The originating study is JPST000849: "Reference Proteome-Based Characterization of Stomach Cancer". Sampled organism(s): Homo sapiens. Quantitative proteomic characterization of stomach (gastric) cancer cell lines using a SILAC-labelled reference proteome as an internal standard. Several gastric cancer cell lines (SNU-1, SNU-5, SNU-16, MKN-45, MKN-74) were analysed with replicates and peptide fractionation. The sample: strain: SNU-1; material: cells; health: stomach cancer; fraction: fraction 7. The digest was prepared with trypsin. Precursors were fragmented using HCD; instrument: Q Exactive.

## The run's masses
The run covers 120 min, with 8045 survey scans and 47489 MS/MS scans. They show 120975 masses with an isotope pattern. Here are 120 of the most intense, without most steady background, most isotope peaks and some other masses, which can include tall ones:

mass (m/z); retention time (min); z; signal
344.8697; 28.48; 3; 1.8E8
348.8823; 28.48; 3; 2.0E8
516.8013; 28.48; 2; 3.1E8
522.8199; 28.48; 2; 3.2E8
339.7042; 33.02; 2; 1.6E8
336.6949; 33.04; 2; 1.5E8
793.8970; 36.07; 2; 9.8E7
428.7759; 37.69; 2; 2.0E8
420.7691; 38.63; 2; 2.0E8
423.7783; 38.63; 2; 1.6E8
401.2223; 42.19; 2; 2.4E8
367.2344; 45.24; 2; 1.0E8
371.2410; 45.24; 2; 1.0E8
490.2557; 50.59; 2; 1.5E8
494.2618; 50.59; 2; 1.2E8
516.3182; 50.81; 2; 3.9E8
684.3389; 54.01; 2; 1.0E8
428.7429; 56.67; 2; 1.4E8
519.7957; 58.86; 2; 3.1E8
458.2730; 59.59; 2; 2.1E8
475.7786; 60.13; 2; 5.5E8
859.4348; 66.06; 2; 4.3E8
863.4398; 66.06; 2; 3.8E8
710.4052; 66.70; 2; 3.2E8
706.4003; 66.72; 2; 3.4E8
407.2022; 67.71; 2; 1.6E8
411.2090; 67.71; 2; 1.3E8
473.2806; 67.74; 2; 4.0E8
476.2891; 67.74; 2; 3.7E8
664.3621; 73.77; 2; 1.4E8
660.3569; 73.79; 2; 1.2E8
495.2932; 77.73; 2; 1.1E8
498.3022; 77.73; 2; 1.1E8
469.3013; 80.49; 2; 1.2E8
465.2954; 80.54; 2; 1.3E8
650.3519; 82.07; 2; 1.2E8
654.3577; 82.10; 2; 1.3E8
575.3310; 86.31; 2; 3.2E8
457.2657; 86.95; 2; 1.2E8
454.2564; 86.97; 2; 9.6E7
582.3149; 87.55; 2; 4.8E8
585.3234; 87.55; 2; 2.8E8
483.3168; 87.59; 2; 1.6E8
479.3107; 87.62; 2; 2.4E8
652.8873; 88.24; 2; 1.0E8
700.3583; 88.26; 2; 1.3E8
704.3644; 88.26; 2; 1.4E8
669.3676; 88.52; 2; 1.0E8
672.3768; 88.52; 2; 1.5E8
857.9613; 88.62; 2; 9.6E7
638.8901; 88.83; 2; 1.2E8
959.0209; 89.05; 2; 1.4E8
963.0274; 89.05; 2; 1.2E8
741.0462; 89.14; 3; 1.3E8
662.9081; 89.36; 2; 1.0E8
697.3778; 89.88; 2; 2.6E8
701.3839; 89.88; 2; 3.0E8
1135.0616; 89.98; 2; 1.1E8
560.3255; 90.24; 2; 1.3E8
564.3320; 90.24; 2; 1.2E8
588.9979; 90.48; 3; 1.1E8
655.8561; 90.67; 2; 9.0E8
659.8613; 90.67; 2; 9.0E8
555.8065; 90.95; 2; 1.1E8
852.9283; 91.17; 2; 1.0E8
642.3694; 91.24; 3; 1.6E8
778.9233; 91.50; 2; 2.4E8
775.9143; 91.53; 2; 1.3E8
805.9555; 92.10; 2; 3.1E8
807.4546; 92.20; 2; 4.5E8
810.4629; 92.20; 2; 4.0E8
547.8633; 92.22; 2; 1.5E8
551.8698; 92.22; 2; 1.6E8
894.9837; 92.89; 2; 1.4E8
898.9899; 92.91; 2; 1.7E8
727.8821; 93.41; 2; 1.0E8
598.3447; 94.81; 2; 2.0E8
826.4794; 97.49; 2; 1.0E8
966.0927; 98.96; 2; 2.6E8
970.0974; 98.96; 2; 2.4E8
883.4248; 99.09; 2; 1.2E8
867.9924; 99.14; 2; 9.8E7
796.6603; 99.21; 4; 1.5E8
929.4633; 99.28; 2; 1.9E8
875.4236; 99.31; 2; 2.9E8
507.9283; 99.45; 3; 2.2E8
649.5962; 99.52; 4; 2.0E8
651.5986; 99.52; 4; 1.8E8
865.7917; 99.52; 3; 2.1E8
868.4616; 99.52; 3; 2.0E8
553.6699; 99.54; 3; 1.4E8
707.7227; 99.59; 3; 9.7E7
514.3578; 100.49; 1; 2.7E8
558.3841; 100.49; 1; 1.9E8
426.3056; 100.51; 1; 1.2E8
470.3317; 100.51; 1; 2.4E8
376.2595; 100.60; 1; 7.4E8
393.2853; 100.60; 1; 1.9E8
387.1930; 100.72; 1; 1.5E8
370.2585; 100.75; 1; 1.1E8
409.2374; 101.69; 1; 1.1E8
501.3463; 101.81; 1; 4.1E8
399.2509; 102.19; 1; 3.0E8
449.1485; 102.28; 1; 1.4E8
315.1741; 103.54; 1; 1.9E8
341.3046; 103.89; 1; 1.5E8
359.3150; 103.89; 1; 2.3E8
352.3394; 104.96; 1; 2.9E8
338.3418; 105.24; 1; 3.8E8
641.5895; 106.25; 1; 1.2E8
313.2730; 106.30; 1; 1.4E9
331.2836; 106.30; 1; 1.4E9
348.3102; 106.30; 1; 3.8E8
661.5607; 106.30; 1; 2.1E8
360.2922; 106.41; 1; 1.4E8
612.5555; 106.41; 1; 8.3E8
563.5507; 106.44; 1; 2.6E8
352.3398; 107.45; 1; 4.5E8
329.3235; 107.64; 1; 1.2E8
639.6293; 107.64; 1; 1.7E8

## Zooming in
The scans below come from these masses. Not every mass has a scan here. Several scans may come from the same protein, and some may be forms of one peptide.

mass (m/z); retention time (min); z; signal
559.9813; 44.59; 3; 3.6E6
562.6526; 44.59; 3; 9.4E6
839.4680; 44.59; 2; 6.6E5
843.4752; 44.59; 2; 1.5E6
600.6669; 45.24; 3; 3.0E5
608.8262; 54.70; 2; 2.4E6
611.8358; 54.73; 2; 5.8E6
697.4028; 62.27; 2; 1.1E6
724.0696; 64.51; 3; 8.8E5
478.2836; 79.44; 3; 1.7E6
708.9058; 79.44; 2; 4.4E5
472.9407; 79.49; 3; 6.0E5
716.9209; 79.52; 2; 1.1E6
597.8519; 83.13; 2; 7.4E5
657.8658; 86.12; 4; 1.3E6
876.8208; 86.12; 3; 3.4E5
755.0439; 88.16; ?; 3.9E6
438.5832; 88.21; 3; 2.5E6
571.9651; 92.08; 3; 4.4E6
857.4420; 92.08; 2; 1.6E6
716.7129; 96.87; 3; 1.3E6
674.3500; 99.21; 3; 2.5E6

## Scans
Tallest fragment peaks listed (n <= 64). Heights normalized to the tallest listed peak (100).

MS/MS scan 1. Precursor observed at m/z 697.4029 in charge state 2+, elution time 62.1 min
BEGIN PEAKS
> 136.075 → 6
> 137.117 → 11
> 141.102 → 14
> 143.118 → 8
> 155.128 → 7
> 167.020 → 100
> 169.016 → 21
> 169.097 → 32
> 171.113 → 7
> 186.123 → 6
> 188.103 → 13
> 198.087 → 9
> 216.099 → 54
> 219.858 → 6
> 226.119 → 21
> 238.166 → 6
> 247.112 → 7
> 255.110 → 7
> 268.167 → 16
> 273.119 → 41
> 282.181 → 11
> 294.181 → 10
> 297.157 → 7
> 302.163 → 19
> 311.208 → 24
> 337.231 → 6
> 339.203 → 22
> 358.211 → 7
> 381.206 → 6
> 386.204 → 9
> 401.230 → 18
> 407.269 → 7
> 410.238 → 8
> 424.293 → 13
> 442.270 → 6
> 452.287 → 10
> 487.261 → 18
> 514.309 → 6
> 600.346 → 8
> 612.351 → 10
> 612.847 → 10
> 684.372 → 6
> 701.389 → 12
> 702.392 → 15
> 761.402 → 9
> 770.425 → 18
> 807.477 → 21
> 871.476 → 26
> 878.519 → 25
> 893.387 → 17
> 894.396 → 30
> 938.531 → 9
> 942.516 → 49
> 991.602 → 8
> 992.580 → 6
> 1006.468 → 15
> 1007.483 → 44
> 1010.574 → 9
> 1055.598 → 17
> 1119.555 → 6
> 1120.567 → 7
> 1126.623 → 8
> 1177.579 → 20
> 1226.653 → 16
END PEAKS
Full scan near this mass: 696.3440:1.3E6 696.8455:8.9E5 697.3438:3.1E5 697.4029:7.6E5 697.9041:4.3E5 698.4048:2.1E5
Peptide candidates:
1. LGPALATGNVVVM[+15.9949]K[+8.0142] [0.99]
Marked peaks:
y1-18 137.117
a2 143.118
y1 155.128
b2 171.113
int GPA 226.119
y2-64 238.166
int TGN-18 255.110
b3 268.167
int TGN 273.119
int PAL 282.181
y2 302.163
a4 311.208
y3-64 337.231
b4 339.203
y3 401.230
a5 424.293
b5 452.287
y12^2+ 612.351
y12^2+ 13C 612.847
y7 770.425
y8-64 807.477
y8 871.476
y9-64 878.519
y9 942.516
y10-64 991.602
y10 1055.598
y11 1126.623

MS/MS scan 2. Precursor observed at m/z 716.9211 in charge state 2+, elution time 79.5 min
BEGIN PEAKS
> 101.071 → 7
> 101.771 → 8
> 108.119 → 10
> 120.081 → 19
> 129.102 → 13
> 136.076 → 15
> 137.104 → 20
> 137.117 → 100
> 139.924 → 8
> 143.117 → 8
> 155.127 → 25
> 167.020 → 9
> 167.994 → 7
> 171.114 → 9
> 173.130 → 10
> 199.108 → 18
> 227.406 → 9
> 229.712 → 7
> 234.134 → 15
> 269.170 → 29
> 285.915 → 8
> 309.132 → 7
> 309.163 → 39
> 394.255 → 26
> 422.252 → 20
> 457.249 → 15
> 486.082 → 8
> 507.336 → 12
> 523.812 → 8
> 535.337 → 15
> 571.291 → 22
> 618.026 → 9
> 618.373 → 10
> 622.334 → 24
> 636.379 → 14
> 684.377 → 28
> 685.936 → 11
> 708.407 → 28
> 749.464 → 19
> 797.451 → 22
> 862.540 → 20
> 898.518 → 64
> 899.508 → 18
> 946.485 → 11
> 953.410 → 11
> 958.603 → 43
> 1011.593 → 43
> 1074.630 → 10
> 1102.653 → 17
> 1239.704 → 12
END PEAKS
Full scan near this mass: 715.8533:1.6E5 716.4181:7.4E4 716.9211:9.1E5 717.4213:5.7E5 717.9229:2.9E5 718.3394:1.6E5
Peptide candidates:
1. K[+8.0142]GDILTLLNSTNK[+8.0142] [0.99]
Marked peaks:
y1-18 137.117
y1 155.127
y2 269.170
b3 309.163
a4 394.255
b4 422.252
y4 457.249
a5 507.336
b10-17^2+ 523.812
b5 535.337
y5 571.291
b6-18 618.373
b6 636.379
y6 684.377
parent-17^2+ 708.407
b7 749.464
y7 797.451
b8 862.540
y8 898.518
y9 1011.593
y11 1239.704

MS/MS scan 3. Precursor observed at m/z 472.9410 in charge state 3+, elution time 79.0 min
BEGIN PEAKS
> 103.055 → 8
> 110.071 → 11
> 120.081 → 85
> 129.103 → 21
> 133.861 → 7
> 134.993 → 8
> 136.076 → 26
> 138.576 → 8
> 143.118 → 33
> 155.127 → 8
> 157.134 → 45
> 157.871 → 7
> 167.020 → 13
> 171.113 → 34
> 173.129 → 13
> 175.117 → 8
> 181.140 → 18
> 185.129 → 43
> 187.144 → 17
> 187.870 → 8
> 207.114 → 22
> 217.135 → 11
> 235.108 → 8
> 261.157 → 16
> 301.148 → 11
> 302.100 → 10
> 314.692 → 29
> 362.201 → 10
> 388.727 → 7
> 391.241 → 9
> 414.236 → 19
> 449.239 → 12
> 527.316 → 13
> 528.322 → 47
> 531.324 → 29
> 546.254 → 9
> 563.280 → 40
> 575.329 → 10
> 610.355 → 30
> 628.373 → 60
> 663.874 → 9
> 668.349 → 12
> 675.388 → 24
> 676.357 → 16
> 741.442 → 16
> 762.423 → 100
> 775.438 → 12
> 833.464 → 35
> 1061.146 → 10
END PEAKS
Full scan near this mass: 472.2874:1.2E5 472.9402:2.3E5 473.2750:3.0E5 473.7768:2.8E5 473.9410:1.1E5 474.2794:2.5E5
Peptide candidates:
1. KGDILTLLNSTNK [0.99]
Marked peaks:
y1-18 129.103
y2 261.157
b3 301.148
b6^2+ 314.692
y3 362.201
b4 414.236
y4 449.239
b5 527.316
y5-17 546.254
y5 563.280
b6-18 610.355
b6 628.373
y6 676.357
b7 741.442

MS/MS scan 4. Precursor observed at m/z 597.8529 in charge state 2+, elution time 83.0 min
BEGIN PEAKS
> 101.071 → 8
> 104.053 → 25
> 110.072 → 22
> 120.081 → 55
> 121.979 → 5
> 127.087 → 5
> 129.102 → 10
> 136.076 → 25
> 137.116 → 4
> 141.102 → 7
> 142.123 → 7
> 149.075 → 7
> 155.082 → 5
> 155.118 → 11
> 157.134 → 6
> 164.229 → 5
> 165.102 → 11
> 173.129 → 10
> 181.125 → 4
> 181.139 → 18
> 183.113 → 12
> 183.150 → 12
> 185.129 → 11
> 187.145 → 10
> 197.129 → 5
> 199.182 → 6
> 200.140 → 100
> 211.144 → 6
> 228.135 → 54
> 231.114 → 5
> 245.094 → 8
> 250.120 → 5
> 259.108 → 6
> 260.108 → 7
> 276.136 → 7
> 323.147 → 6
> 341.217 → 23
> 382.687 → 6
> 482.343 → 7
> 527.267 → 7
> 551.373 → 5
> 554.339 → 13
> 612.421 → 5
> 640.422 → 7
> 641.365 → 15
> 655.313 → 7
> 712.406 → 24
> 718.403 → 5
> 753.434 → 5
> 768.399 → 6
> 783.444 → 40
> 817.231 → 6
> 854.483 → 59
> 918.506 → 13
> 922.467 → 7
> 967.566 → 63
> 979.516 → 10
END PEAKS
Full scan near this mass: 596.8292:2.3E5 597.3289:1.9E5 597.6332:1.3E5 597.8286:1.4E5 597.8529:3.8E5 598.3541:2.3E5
Peptide candidates:
1. NILAAASPYIR[+6.0201] [0.99]
Marked peaks:
imm(Y) 136.076
int LA-28 157.134
y1 181.139
int LA 185.129
a2 200.140
b2 228.135
b3 341.217
b7 641.365
y6 712.406
y7 783.444
y8 854.483
y9 967.566

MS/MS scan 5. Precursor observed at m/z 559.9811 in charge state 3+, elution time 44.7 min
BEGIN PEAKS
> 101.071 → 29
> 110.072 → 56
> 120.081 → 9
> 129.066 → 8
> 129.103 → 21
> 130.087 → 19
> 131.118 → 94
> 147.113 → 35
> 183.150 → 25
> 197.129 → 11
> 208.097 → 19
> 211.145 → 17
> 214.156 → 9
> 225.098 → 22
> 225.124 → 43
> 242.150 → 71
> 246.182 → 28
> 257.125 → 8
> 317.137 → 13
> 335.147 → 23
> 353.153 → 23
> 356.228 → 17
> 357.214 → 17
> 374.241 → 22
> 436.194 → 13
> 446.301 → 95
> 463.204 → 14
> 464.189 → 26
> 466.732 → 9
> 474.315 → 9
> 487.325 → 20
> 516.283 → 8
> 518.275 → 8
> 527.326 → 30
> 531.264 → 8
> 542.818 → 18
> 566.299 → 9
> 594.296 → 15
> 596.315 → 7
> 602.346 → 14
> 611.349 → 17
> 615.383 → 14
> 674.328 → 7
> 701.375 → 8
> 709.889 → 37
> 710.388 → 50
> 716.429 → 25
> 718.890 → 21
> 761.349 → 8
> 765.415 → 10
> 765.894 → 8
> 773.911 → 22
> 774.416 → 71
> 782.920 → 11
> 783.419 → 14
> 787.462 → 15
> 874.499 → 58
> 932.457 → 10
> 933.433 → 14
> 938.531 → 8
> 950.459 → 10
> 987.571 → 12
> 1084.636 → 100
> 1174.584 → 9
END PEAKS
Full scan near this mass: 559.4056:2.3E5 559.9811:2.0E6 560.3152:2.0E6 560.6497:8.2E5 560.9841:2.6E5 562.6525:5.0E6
Peptide candidates:
1. LQQSHPLSATQIQVK [0.99]
Marked peaks:
imm(Q) 101.071
imm(H) 110.072
y1-18 129.103
y1-17 130.087
y1 147.113
int PL-28 183.150
int PL 211.145
a2 214.156
int SH 225.098
b2-17 225.124
b2 242.150
y2 246.182
int QQ 257.125
y3-18 356.228
y3-17 357.214
y3 374.241
y4 487.325
y10^2+ 542.818
b5 594.296
b11^2+ 596.315
y11-18^2+ 602.346
y11^2+ 611.349
y5 615.383
b6-17 674.328
y13-18^2+ 709.889
y13-17^2+ 710.388
y6 716.429
y13^2+ 718.890
y14-18^2+ 773.911
y14-17^2+ 774.416
y14^2+ 782.920
y14^2+ 13C 783.419
y7 787.462
y8 874.499
y9 987.571
y10 1084.636
b11-17 1174.584

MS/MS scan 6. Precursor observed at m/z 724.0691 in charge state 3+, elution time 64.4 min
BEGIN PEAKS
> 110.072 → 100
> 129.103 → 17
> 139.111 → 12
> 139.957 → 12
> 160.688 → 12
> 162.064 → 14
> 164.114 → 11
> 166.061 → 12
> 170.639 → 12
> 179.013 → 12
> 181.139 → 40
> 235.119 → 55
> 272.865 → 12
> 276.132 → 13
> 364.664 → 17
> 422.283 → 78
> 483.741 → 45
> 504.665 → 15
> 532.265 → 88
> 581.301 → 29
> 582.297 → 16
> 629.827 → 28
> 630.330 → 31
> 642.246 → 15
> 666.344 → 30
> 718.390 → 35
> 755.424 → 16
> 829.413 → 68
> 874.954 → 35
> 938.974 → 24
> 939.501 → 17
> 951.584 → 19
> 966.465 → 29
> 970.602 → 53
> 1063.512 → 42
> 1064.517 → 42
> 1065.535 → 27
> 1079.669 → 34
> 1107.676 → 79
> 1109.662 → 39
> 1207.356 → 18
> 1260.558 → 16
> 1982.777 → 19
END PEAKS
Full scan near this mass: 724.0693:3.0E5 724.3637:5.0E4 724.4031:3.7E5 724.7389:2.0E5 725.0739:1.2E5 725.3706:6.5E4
Peptide candidates:
1. LSALR[+6.0201]PIVNHPHYEDAGLR[+6.0201] [0.90]
Marked peaks:
imm(H) 110.072
y1-17 164.114
y1 181.139
int HP 235.119
y4 422.283
y8^2+ 483.741
y9^2+ 532.265
int PHYED 642.246
y6 666.344
parent-17^3+ 718.390
y7 829.413
b15^2+ 874.954
b17^2+ 938.974
y8 966.465
b9 970.602
y9 1063.512
y9 13C 1064.517
a10 1079.669
b10 1107.676

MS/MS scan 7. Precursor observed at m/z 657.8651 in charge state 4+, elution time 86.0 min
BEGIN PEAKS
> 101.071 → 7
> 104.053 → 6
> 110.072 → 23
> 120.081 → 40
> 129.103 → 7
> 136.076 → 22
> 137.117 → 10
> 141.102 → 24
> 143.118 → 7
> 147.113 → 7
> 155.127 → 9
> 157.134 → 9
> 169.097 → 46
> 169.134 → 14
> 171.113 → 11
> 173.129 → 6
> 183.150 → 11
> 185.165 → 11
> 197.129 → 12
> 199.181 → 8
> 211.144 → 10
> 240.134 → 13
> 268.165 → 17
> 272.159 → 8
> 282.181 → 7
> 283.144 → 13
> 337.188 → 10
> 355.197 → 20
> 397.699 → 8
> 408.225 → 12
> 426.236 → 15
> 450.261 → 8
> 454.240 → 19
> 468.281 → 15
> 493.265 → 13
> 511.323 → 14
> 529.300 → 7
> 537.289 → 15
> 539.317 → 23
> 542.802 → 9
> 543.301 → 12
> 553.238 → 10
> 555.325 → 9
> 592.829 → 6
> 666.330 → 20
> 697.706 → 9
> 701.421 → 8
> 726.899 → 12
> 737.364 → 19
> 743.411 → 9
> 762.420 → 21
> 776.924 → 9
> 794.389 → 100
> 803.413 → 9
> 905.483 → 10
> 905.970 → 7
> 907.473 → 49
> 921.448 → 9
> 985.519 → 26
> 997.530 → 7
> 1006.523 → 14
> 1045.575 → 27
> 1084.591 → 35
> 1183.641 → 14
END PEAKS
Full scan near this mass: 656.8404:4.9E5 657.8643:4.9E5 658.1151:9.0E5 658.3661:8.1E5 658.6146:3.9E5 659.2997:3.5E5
Peptide candidates:
1. APVSALPLAPNHLGGGAVVLGAESHASK[+8.0142] [0.99]
Marked peaks:
imm(H) 110.072
y1-18 137.117
a2 141.102
int LG-28 143.118
y1 155.127
b2 169.097
int PV-28 169.134
int LG 171.113
int LP-28 183.150
int PV 197.129
int LP 211.144
b3 268.165
int SAL 272.159
int ALP 282.181
b4-18 337.188
b4 355.197
y8^2+ 397.699
b5-18 408.225
b5 426.236
y4 450.261
y9^2+ 454.240
int PVSAL 468.281
a6 511.323
y5 537.289
b6 539.317
y6 666.330
b16^2+ 726.899
y7 737.364
b17^2+ 762.420
y8 794.389
y9 907.473
y22^2+ 1045.575

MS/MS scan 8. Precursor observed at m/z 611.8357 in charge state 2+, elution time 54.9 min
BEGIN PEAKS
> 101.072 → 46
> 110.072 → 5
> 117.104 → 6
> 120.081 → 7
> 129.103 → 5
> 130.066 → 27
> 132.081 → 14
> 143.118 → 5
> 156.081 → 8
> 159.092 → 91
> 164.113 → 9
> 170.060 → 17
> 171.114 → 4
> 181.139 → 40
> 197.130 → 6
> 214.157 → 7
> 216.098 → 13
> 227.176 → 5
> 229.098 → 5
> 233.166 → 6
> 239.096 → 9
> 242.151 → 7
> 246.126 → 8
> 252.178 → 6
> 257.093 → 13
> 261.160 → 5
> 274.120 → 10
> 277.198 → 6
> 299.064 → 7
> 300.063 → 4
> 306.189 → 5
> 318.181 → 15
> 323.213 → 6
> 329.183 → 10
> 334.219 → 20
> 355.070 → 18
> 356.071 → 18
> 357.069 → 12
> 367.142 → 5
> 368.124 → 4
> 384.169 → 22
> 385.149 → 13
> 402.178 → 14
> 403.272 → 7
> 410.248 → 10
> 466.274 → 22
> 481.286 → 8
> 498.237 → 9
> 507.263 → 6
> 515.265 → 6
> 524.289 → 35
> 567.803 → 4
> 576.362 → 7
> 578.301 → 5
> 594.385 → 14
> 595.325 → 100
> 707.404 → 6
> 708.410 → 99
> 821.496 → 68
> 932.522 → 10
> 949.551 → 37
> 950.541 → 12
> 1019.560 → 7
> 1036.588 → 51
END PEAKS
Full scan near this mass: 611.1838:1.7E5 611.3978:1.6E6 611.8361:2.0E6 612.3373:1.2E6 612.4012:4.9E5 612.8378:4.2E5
Peptide candidates:
1. WSQLLANSAAR[+6.0201] [0.99]
Marked peaks:
imm(Q) 101.072
imm(W) 159.092
y1-17 164.113
y1 181.139
int QL-28 214.157
int SQ 216.098
int LL 227.176
int QL 242.151
a2 246.126
y2 252.178
b2 274.120
y3-17 306.189
y3 323.213
int SQL 329.183
b3-18 384.169
b3-17 385.149
b3 402.178
y4 410.248
y9-18^2+ 466.274
b4-17 498.237
y5-17 507.263
b4 515.265
y5 524.289
y6-17 578.301
y6 595.325
y7 708.410
y8 821.496
y9-17 932.522
y9 949.551
y10-17 1019.560
y10 1036.588

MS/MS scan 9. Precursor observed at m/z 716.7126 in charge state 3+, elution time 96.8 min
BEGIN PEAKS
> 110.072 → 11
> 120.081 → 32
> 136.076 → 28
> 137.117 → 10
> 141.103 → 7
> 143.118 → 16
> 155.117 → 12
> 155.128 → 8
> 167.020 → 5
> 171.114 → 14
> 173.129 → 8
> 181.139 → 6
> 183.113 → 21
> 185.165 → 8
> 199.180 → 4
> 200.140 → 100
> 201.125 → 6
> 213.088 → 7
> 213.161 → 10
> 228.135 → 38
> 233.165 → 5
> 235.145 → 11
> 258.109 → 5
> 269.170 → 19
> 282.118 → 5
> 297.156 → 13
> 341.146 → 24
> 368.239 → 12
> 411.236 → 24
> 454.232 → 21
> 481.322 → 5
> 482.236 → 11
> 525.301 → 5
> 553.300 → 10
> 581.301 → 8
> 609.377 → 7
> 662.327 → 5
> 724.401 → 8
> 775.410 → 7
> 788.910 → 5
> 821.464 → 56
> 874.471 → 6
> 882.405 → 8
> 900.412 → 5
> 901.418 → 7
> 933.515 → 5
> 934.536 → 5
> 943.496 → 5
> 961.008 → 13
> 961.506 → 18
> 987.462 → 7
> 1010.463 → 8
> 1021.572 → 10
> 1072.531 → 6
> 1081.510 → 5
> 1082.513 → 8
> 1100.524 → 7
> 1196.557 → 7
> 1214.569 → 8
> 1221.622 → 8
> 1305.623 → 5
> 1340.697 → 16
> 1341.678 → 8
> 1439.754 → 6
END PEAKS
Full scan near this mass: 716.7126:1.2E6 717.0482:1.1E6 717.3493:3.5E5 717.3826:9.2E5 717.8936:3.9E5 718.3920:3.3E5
Peptide candidates:
1. NLSLSGHVGFDSLPDQLVNK[+8.0142] [0.99]
Marked peaks:
imm(H) 110.072
imm(F) 120.081
y1-18 137.117
y1 155.128
int LS-28 173.129
int LS-18 183.113
int LV-28 185.165
a2 200.140
int LS 201.125
int PD 213.088
int LV 213.161
b2 228.135
y2 269.170
int SGH 282.118
b3-18 297.156
int PDQ 341.146
y3 368.239
y7^2+ 411.236
int LPDQ 454.232
y4 481.322
int PDQLV 553.300
y5 609.377
y12-17^2+ 662.327
y6 724.401
y14^2+ 788.910
y7 821.464
y8 934.536
y18^2+ 961.008
y18^2+ 13C 961.506
y9 1021.572
b12-18 1196.557
b12 1214.569
y12 1340.697
y13 1439.754

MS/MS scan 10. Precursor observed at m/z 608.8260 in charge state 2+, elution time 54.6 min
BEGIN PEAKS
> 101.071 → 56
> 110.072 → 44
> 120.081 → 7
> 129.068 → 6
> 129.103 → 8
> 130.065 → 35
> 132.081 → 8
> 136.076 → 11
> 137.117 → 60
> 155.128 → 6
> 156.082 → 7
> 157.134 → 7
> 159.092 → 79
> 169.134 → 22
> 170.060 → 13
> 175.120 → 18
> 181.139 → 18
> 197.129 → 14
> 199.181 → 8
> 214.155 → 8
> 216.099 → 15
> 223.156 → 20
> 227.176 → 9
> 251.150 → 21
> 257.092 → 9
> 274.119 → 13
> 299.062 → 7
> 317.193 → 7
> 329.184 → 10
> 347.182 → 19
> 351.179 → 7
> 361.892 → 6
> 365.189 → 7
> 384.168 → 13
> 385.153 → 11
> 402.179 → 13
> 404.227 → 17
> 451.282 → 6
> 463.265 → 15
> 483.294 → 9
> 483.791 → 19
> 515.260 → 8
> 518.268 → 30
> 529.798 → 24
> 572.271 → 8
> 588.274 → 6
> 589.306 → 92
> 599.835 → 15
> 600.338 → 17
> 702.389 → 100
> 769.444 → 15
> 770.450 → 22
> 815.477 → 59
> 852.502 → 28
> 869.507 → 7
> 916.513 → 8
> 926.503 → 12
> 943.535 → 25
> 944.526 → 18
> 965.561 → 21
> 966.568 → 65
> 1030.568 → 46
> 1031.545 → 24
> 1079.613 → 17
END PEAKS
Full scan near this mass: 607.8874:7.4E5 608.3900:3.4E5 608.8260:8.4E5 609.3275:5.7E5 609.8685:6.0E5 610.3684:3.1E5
Against scan 8, this peptide measures about 6.02 Da lighter. The peaks in common include scan 8's b2, b3 and b4. Moved by the same mass: that scan's y1 to 175.120, y3 to 317.193, y4 to 404.227, y5 to 518.268, y6 to 589.306.
Peptide candidates:
1. WSQLLANSAAR [0.99]
Marked peaks:
imm(Q) 101.071
imm(W) 159.092
y1 175.120
int LL-28 199.181
int SQ 216.099
int LL 227.176
b2 274.119
y3 317.193
int SQL 329.184
b3-18 384.168
b3-17 385.153
b3 402.179
y4 404.227
y9-18^2+ 463.265
b4 515.260
y5 518.268
y6 589.306
y7 702.389
y8 815.477
y9-17 926.503
y9 943.535
y10 1030.568

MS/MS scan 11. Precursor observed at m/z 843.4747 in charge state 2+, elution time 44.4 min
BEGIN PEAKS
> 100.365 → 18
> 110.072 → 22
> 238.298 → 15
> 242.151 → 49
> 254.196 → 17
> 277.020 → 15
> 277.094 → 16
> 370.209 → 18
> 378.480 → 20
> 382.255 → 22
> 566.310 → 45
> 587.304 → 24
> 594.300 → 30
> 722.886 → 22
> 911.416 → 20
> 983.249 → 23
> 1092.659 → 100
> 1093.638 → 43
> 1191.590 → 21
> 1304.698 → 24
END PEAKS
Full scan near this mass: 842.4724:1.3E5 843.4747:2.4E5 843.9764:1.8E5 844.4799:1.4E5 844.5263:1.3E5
Compared with scan 5, the neutral mass is about 8.01 Da heavier. Recurring here: scan 5's b2 and b5. Shifted by that mass: scan 5's y2 to 254.196, y3 to 382.255, y10 to 1092.659.
Peptide candidates:
1. LQQSHPLSATQIQVK[+8.0142] [0.90]
Marked peaks:
imm(H) 110.072
b2 242.151
y2 254.196
b3 370.209
y3 382.255
b11-18^2+ 587.304
b5 594.300
y10 1092.659
b12 1304.698

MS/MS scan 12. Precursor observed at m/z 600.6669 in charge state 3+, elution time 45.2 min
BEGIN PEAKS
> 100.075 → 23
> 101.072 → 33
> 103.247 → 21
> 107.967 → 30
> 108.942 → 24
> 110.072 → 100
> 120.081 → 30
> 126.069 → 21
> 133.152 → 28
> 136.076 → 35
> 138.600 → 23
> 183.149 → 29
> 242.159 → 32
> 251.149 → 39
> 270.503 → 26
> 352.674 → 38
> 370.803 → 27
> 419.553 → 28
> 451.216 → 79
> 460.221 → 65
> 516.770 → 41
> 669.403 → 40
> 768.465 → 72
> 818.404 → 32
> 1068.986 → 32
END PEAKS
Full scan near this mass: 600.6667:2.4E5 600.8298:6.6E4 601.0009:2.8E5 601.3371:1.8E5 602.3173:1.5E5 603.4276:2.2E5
Peptide candidates:
1. HLQTHSNTIVVSLQSK[+8.0142] [0.90]
Marked peaks:
imm(Q) 101.072
imm(H) 110.072
y2 242.159
b2 251.149
b6^2+ 352.674
b8-18^2+ 451.216
b8^2+ 460.221
b9^2+ 516.770
y6 669.403
y7 768.465
b7 818.404

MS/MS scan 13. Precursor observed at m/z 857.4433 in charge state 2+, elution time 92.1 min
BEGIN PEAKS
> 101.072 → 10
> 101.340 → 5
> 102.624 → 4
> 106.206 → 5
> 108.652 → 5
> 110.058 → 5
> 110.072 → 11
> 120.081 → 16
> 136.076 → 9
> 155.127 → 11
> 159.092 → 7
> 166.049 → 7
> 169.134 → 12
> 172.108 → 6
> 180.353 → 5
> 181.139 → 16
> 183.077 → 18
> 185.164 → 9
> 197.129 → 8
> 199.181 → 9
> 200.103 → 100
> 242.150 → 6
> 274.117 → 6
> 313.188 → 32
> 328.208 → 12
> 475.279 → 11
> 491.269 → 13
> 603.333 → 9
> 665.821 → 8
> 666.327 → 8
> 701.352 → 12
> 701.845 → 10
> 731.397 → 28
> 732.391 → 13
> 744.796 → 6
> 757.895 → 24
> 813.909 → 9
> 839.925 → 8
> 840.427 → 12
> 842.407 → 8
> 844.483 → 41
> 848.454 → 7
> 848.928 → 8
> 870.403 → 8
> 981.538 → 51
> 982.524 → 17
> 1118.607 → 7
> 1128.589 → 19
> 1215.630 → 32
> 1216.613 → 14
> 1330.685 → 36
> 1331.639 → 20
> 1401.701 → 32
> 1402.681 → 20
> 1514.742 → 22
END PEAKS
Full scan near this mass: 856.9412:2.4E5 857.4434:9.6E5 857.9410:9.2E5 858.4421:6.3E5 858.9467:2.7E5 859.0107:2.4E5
Peptide candidates:
1. AQLADSFHLQQFFR[+6.0201] [0.99]
Marked peaks:
imm(Q) 101.072
imm(H) 110.072
imm(F) 120.081
a2 172.108
y1 181.139
b2-17 183.077
b2 200.103
int QL 242.150
b3 313.188
y2 328.208
y3 475.279
y7^2+ 491.269
y4 603.333
y11^2+ 701.352
y5 731.397
y12^2+ 757.895
y6 844.483
parent-18^2+ 848.454
parent-17^2+ 848.928
b8 870.403
y7 981.538
y8 1128.589
y9 1215.630
y10 1330.685
y11 1401.701

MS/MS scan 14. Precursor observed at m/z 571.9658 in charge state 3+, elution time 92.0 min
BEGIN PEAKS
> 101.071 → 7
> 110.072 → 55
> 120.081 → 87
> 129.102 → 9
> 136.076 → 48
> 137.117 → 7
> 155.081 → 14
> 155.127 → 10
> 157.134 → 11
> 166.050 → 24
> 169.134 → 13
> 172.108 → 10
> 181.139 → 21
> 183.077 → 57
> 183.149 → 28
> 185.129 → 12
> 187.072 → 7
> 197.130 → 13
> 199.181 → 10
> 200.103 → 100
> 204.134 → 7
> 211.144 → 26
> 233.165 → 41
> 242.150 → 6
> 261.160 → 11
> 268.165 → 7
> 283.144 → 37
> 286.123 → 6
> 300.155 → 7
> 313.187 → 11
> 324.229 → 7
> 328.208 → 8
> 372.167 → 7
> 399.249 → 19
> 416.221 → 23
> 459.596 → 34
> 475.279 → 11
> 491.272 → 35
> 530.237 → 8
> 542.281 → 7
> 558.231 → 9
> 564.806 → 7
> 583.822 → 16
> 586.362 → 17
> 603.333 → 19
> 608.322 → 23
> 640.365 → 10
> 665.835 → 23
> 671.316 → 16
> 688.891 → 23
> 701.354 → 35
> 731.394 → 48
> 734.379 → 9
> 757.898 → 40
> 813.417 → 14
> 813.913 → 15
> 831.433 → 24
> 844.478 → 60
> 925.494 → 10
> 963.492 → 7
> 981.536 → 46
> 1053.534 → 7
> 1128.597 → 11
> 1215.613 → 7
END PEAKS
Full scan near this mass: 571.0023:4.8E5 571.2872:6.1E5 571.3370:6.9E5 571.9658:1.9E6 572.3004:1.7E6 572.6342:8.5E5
The same neutral mass as scan 13, in a different charge state and at about the same time. The peaks in common include that scan's y4, y5, y6, y7, y7^2+, y8, y11^2+ and y12^2+.
Peptide candidates:
1. AQLADSFHLQQFFR[+6.0201] [0.99]
Marked peaks:
imm(Q) 101.071
imm(H) 110.072
imm(F) 120.081
int LA-28 157.134
a2 172.108
y1 181.139
b2-17 183.077
int LA 185.129
int AD 187.072
b2 200.103
int QL 242.150
int LAD 300.155
b3 313.187
y2 328.208
int SFH 372.167
y3 475.279
y7^2+ 491.272
y8^2+ 564.806
y4 603.333
y9^2+ 608.322
y10^2+ 665.835
y11^2+ 701.354
y5 731.394
y12^2+ 757.898
y13-17^2+ 813.417
y13-17^2+ 13C 813.913
y6 844.478
y7 981.536
y8 1128.597

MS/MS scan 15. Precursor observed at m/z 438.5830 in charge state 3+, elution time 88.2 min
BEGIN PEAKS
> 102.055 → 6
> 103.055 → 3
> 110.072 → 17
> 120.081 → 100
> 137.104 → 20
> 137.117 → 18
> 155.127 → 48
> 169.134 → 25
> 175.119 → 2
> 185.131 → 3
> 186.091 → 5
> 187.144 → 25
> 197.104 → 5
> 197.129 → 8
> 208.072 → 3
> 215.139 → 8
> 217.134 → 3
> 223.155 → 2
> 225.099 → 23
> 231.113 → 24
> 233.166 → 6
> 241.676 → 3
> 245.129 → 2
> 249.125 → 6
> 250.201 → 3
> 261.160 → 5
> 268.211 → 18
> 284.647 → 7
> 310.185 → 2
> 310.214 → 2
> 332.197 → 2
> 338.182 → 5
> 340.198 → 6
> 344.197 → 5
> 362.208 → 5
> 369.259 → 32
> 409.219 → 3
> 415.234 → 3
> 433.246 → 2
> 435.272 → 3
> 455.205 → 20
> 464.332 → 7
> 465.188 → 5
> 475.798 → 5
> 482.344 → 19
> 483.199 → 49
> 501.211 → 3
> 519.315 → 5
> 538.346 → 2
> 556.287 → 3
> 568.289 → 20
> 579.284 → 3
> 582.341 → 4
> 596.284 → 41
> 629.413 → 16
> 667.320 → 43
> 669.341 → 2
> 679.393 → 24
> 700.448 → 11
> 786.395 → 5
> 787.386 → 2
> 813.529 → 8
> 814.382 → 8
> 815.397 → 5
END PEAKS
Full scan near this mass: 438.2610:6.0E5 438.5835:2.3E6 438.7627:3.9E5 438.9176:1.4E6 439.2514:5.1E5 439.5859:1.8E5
Peptide candidates:
1. EFSHIAFLTIK[+8.0142] [0.99]
Marked peaks:
a1 102.055
imm(H) 110.072
imm(F) 120.081
y1-18 137.117
y1 155.127
y3^2+ 185.131
int LT-28 187.144
int SH-28 197.104
int LT-18 197.129
int LT 215.139
int SH 225.099
y4-17^2+ 233.166
y4^2+ 241.676
a2 249.125
y2-18 250.201
int FL 261.160
y2 268.211
int IAF 332.197
int SHI 338.182
int FLT-18 344.197
int FLT 362.208
y3 369.259
int SHIA 409.219
int AFLT 433.246
y4-18 464.332
y8^2+ 475.798
y4 482.344
b4-18 483.199
b4 501.211
y9^2+ 519.315
b5-18 596.284
y5 629.413
b6-18 667.320
y6 700.448
y7 813.529
b7-18 814.382

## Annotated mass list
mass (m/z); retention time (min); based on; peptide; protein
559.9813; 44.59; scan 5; LQQSHPLSATQIQVK; SPTAN1
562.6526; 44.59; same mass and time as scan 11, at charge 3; LQQSHPLSATQIQVK[+8.0142]; SPTAN1
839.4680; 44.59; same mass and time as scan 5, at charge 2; LQQSHPLSATQIQVK; SPTAN1
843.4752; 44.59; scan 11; LQQSHPLSATQIQVK[+8.0142]; SPTAN1
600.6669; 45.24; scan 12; HLQTHSNTIVVSLQSK[+8.0142]; STX5
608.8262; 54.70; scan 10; WSQLLANSAAR; SPTAN1
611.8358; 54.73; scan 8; WSQLLANSAAR[+6.0201]; SPTAN1
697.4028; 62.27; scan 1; LGPALATGNVVVM[+15.9949]K[+8.0142]; ALDH2
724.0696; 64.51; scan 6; LSALR[+6.0201]PIVNHPHYEDAGLR[+6.0201]; DPY19L1
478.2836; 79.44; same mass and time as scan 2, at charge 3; K[+8.0142]GDILTLLNSTNK[+8.0142]; SPTAN1
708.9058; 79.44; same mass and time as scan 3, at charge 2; KGDILTLLNSTNK; SPTAN1
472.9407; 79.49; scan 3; KGDILTLLNSTNK; SPTAN1
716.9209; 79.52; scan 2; K[+8.0142]GDILTLLNSTNK[+8.0142]; SPTAN1
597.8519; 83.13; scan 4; NILAAASPYIR[+6.0201]; GAN
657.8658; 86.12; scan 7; APVSALPLAPNHLGGGAVVLGAESHASK[+8.0142]; STX5
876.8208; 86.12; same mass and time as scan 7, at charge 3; APVSALPLAPNHLGGGAVVLGAESHASK[+8.0142]; STX5
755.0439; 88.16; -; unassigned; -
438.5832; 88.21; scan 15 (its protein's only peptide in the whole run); EFSHIAFLTIK[+8.0142]; CTSA (rests on one peptide)
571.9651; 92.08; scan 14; AQLADSFHLQQFFR[+6.0201]; SPTAN1
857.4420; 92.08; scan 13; AQLADSFHLQQFFR[+6.0201]; SPTAN1
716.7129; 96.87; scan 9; NLSLSGHVGFDSLPDQLVNK[+8.0142]; SEPTIN11
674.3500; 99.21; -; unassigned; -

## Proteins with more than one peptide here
- Scans 2, 3, 5, 8, 10, 11, 13 and 14: 4 peptides of Spectrin alpha chain, non-erythrocytic 1 (SPTAN1, Q13813). These scans cover residues 321-335, 567-580, 990-1002 and 2065-2075 of its 2472 residues.
- Scans 7 and 12: 2 peptides of Syntaxin-5 (STX5, Q13190). These scans cover residues 167-182 and 214-241 of its 355 residues.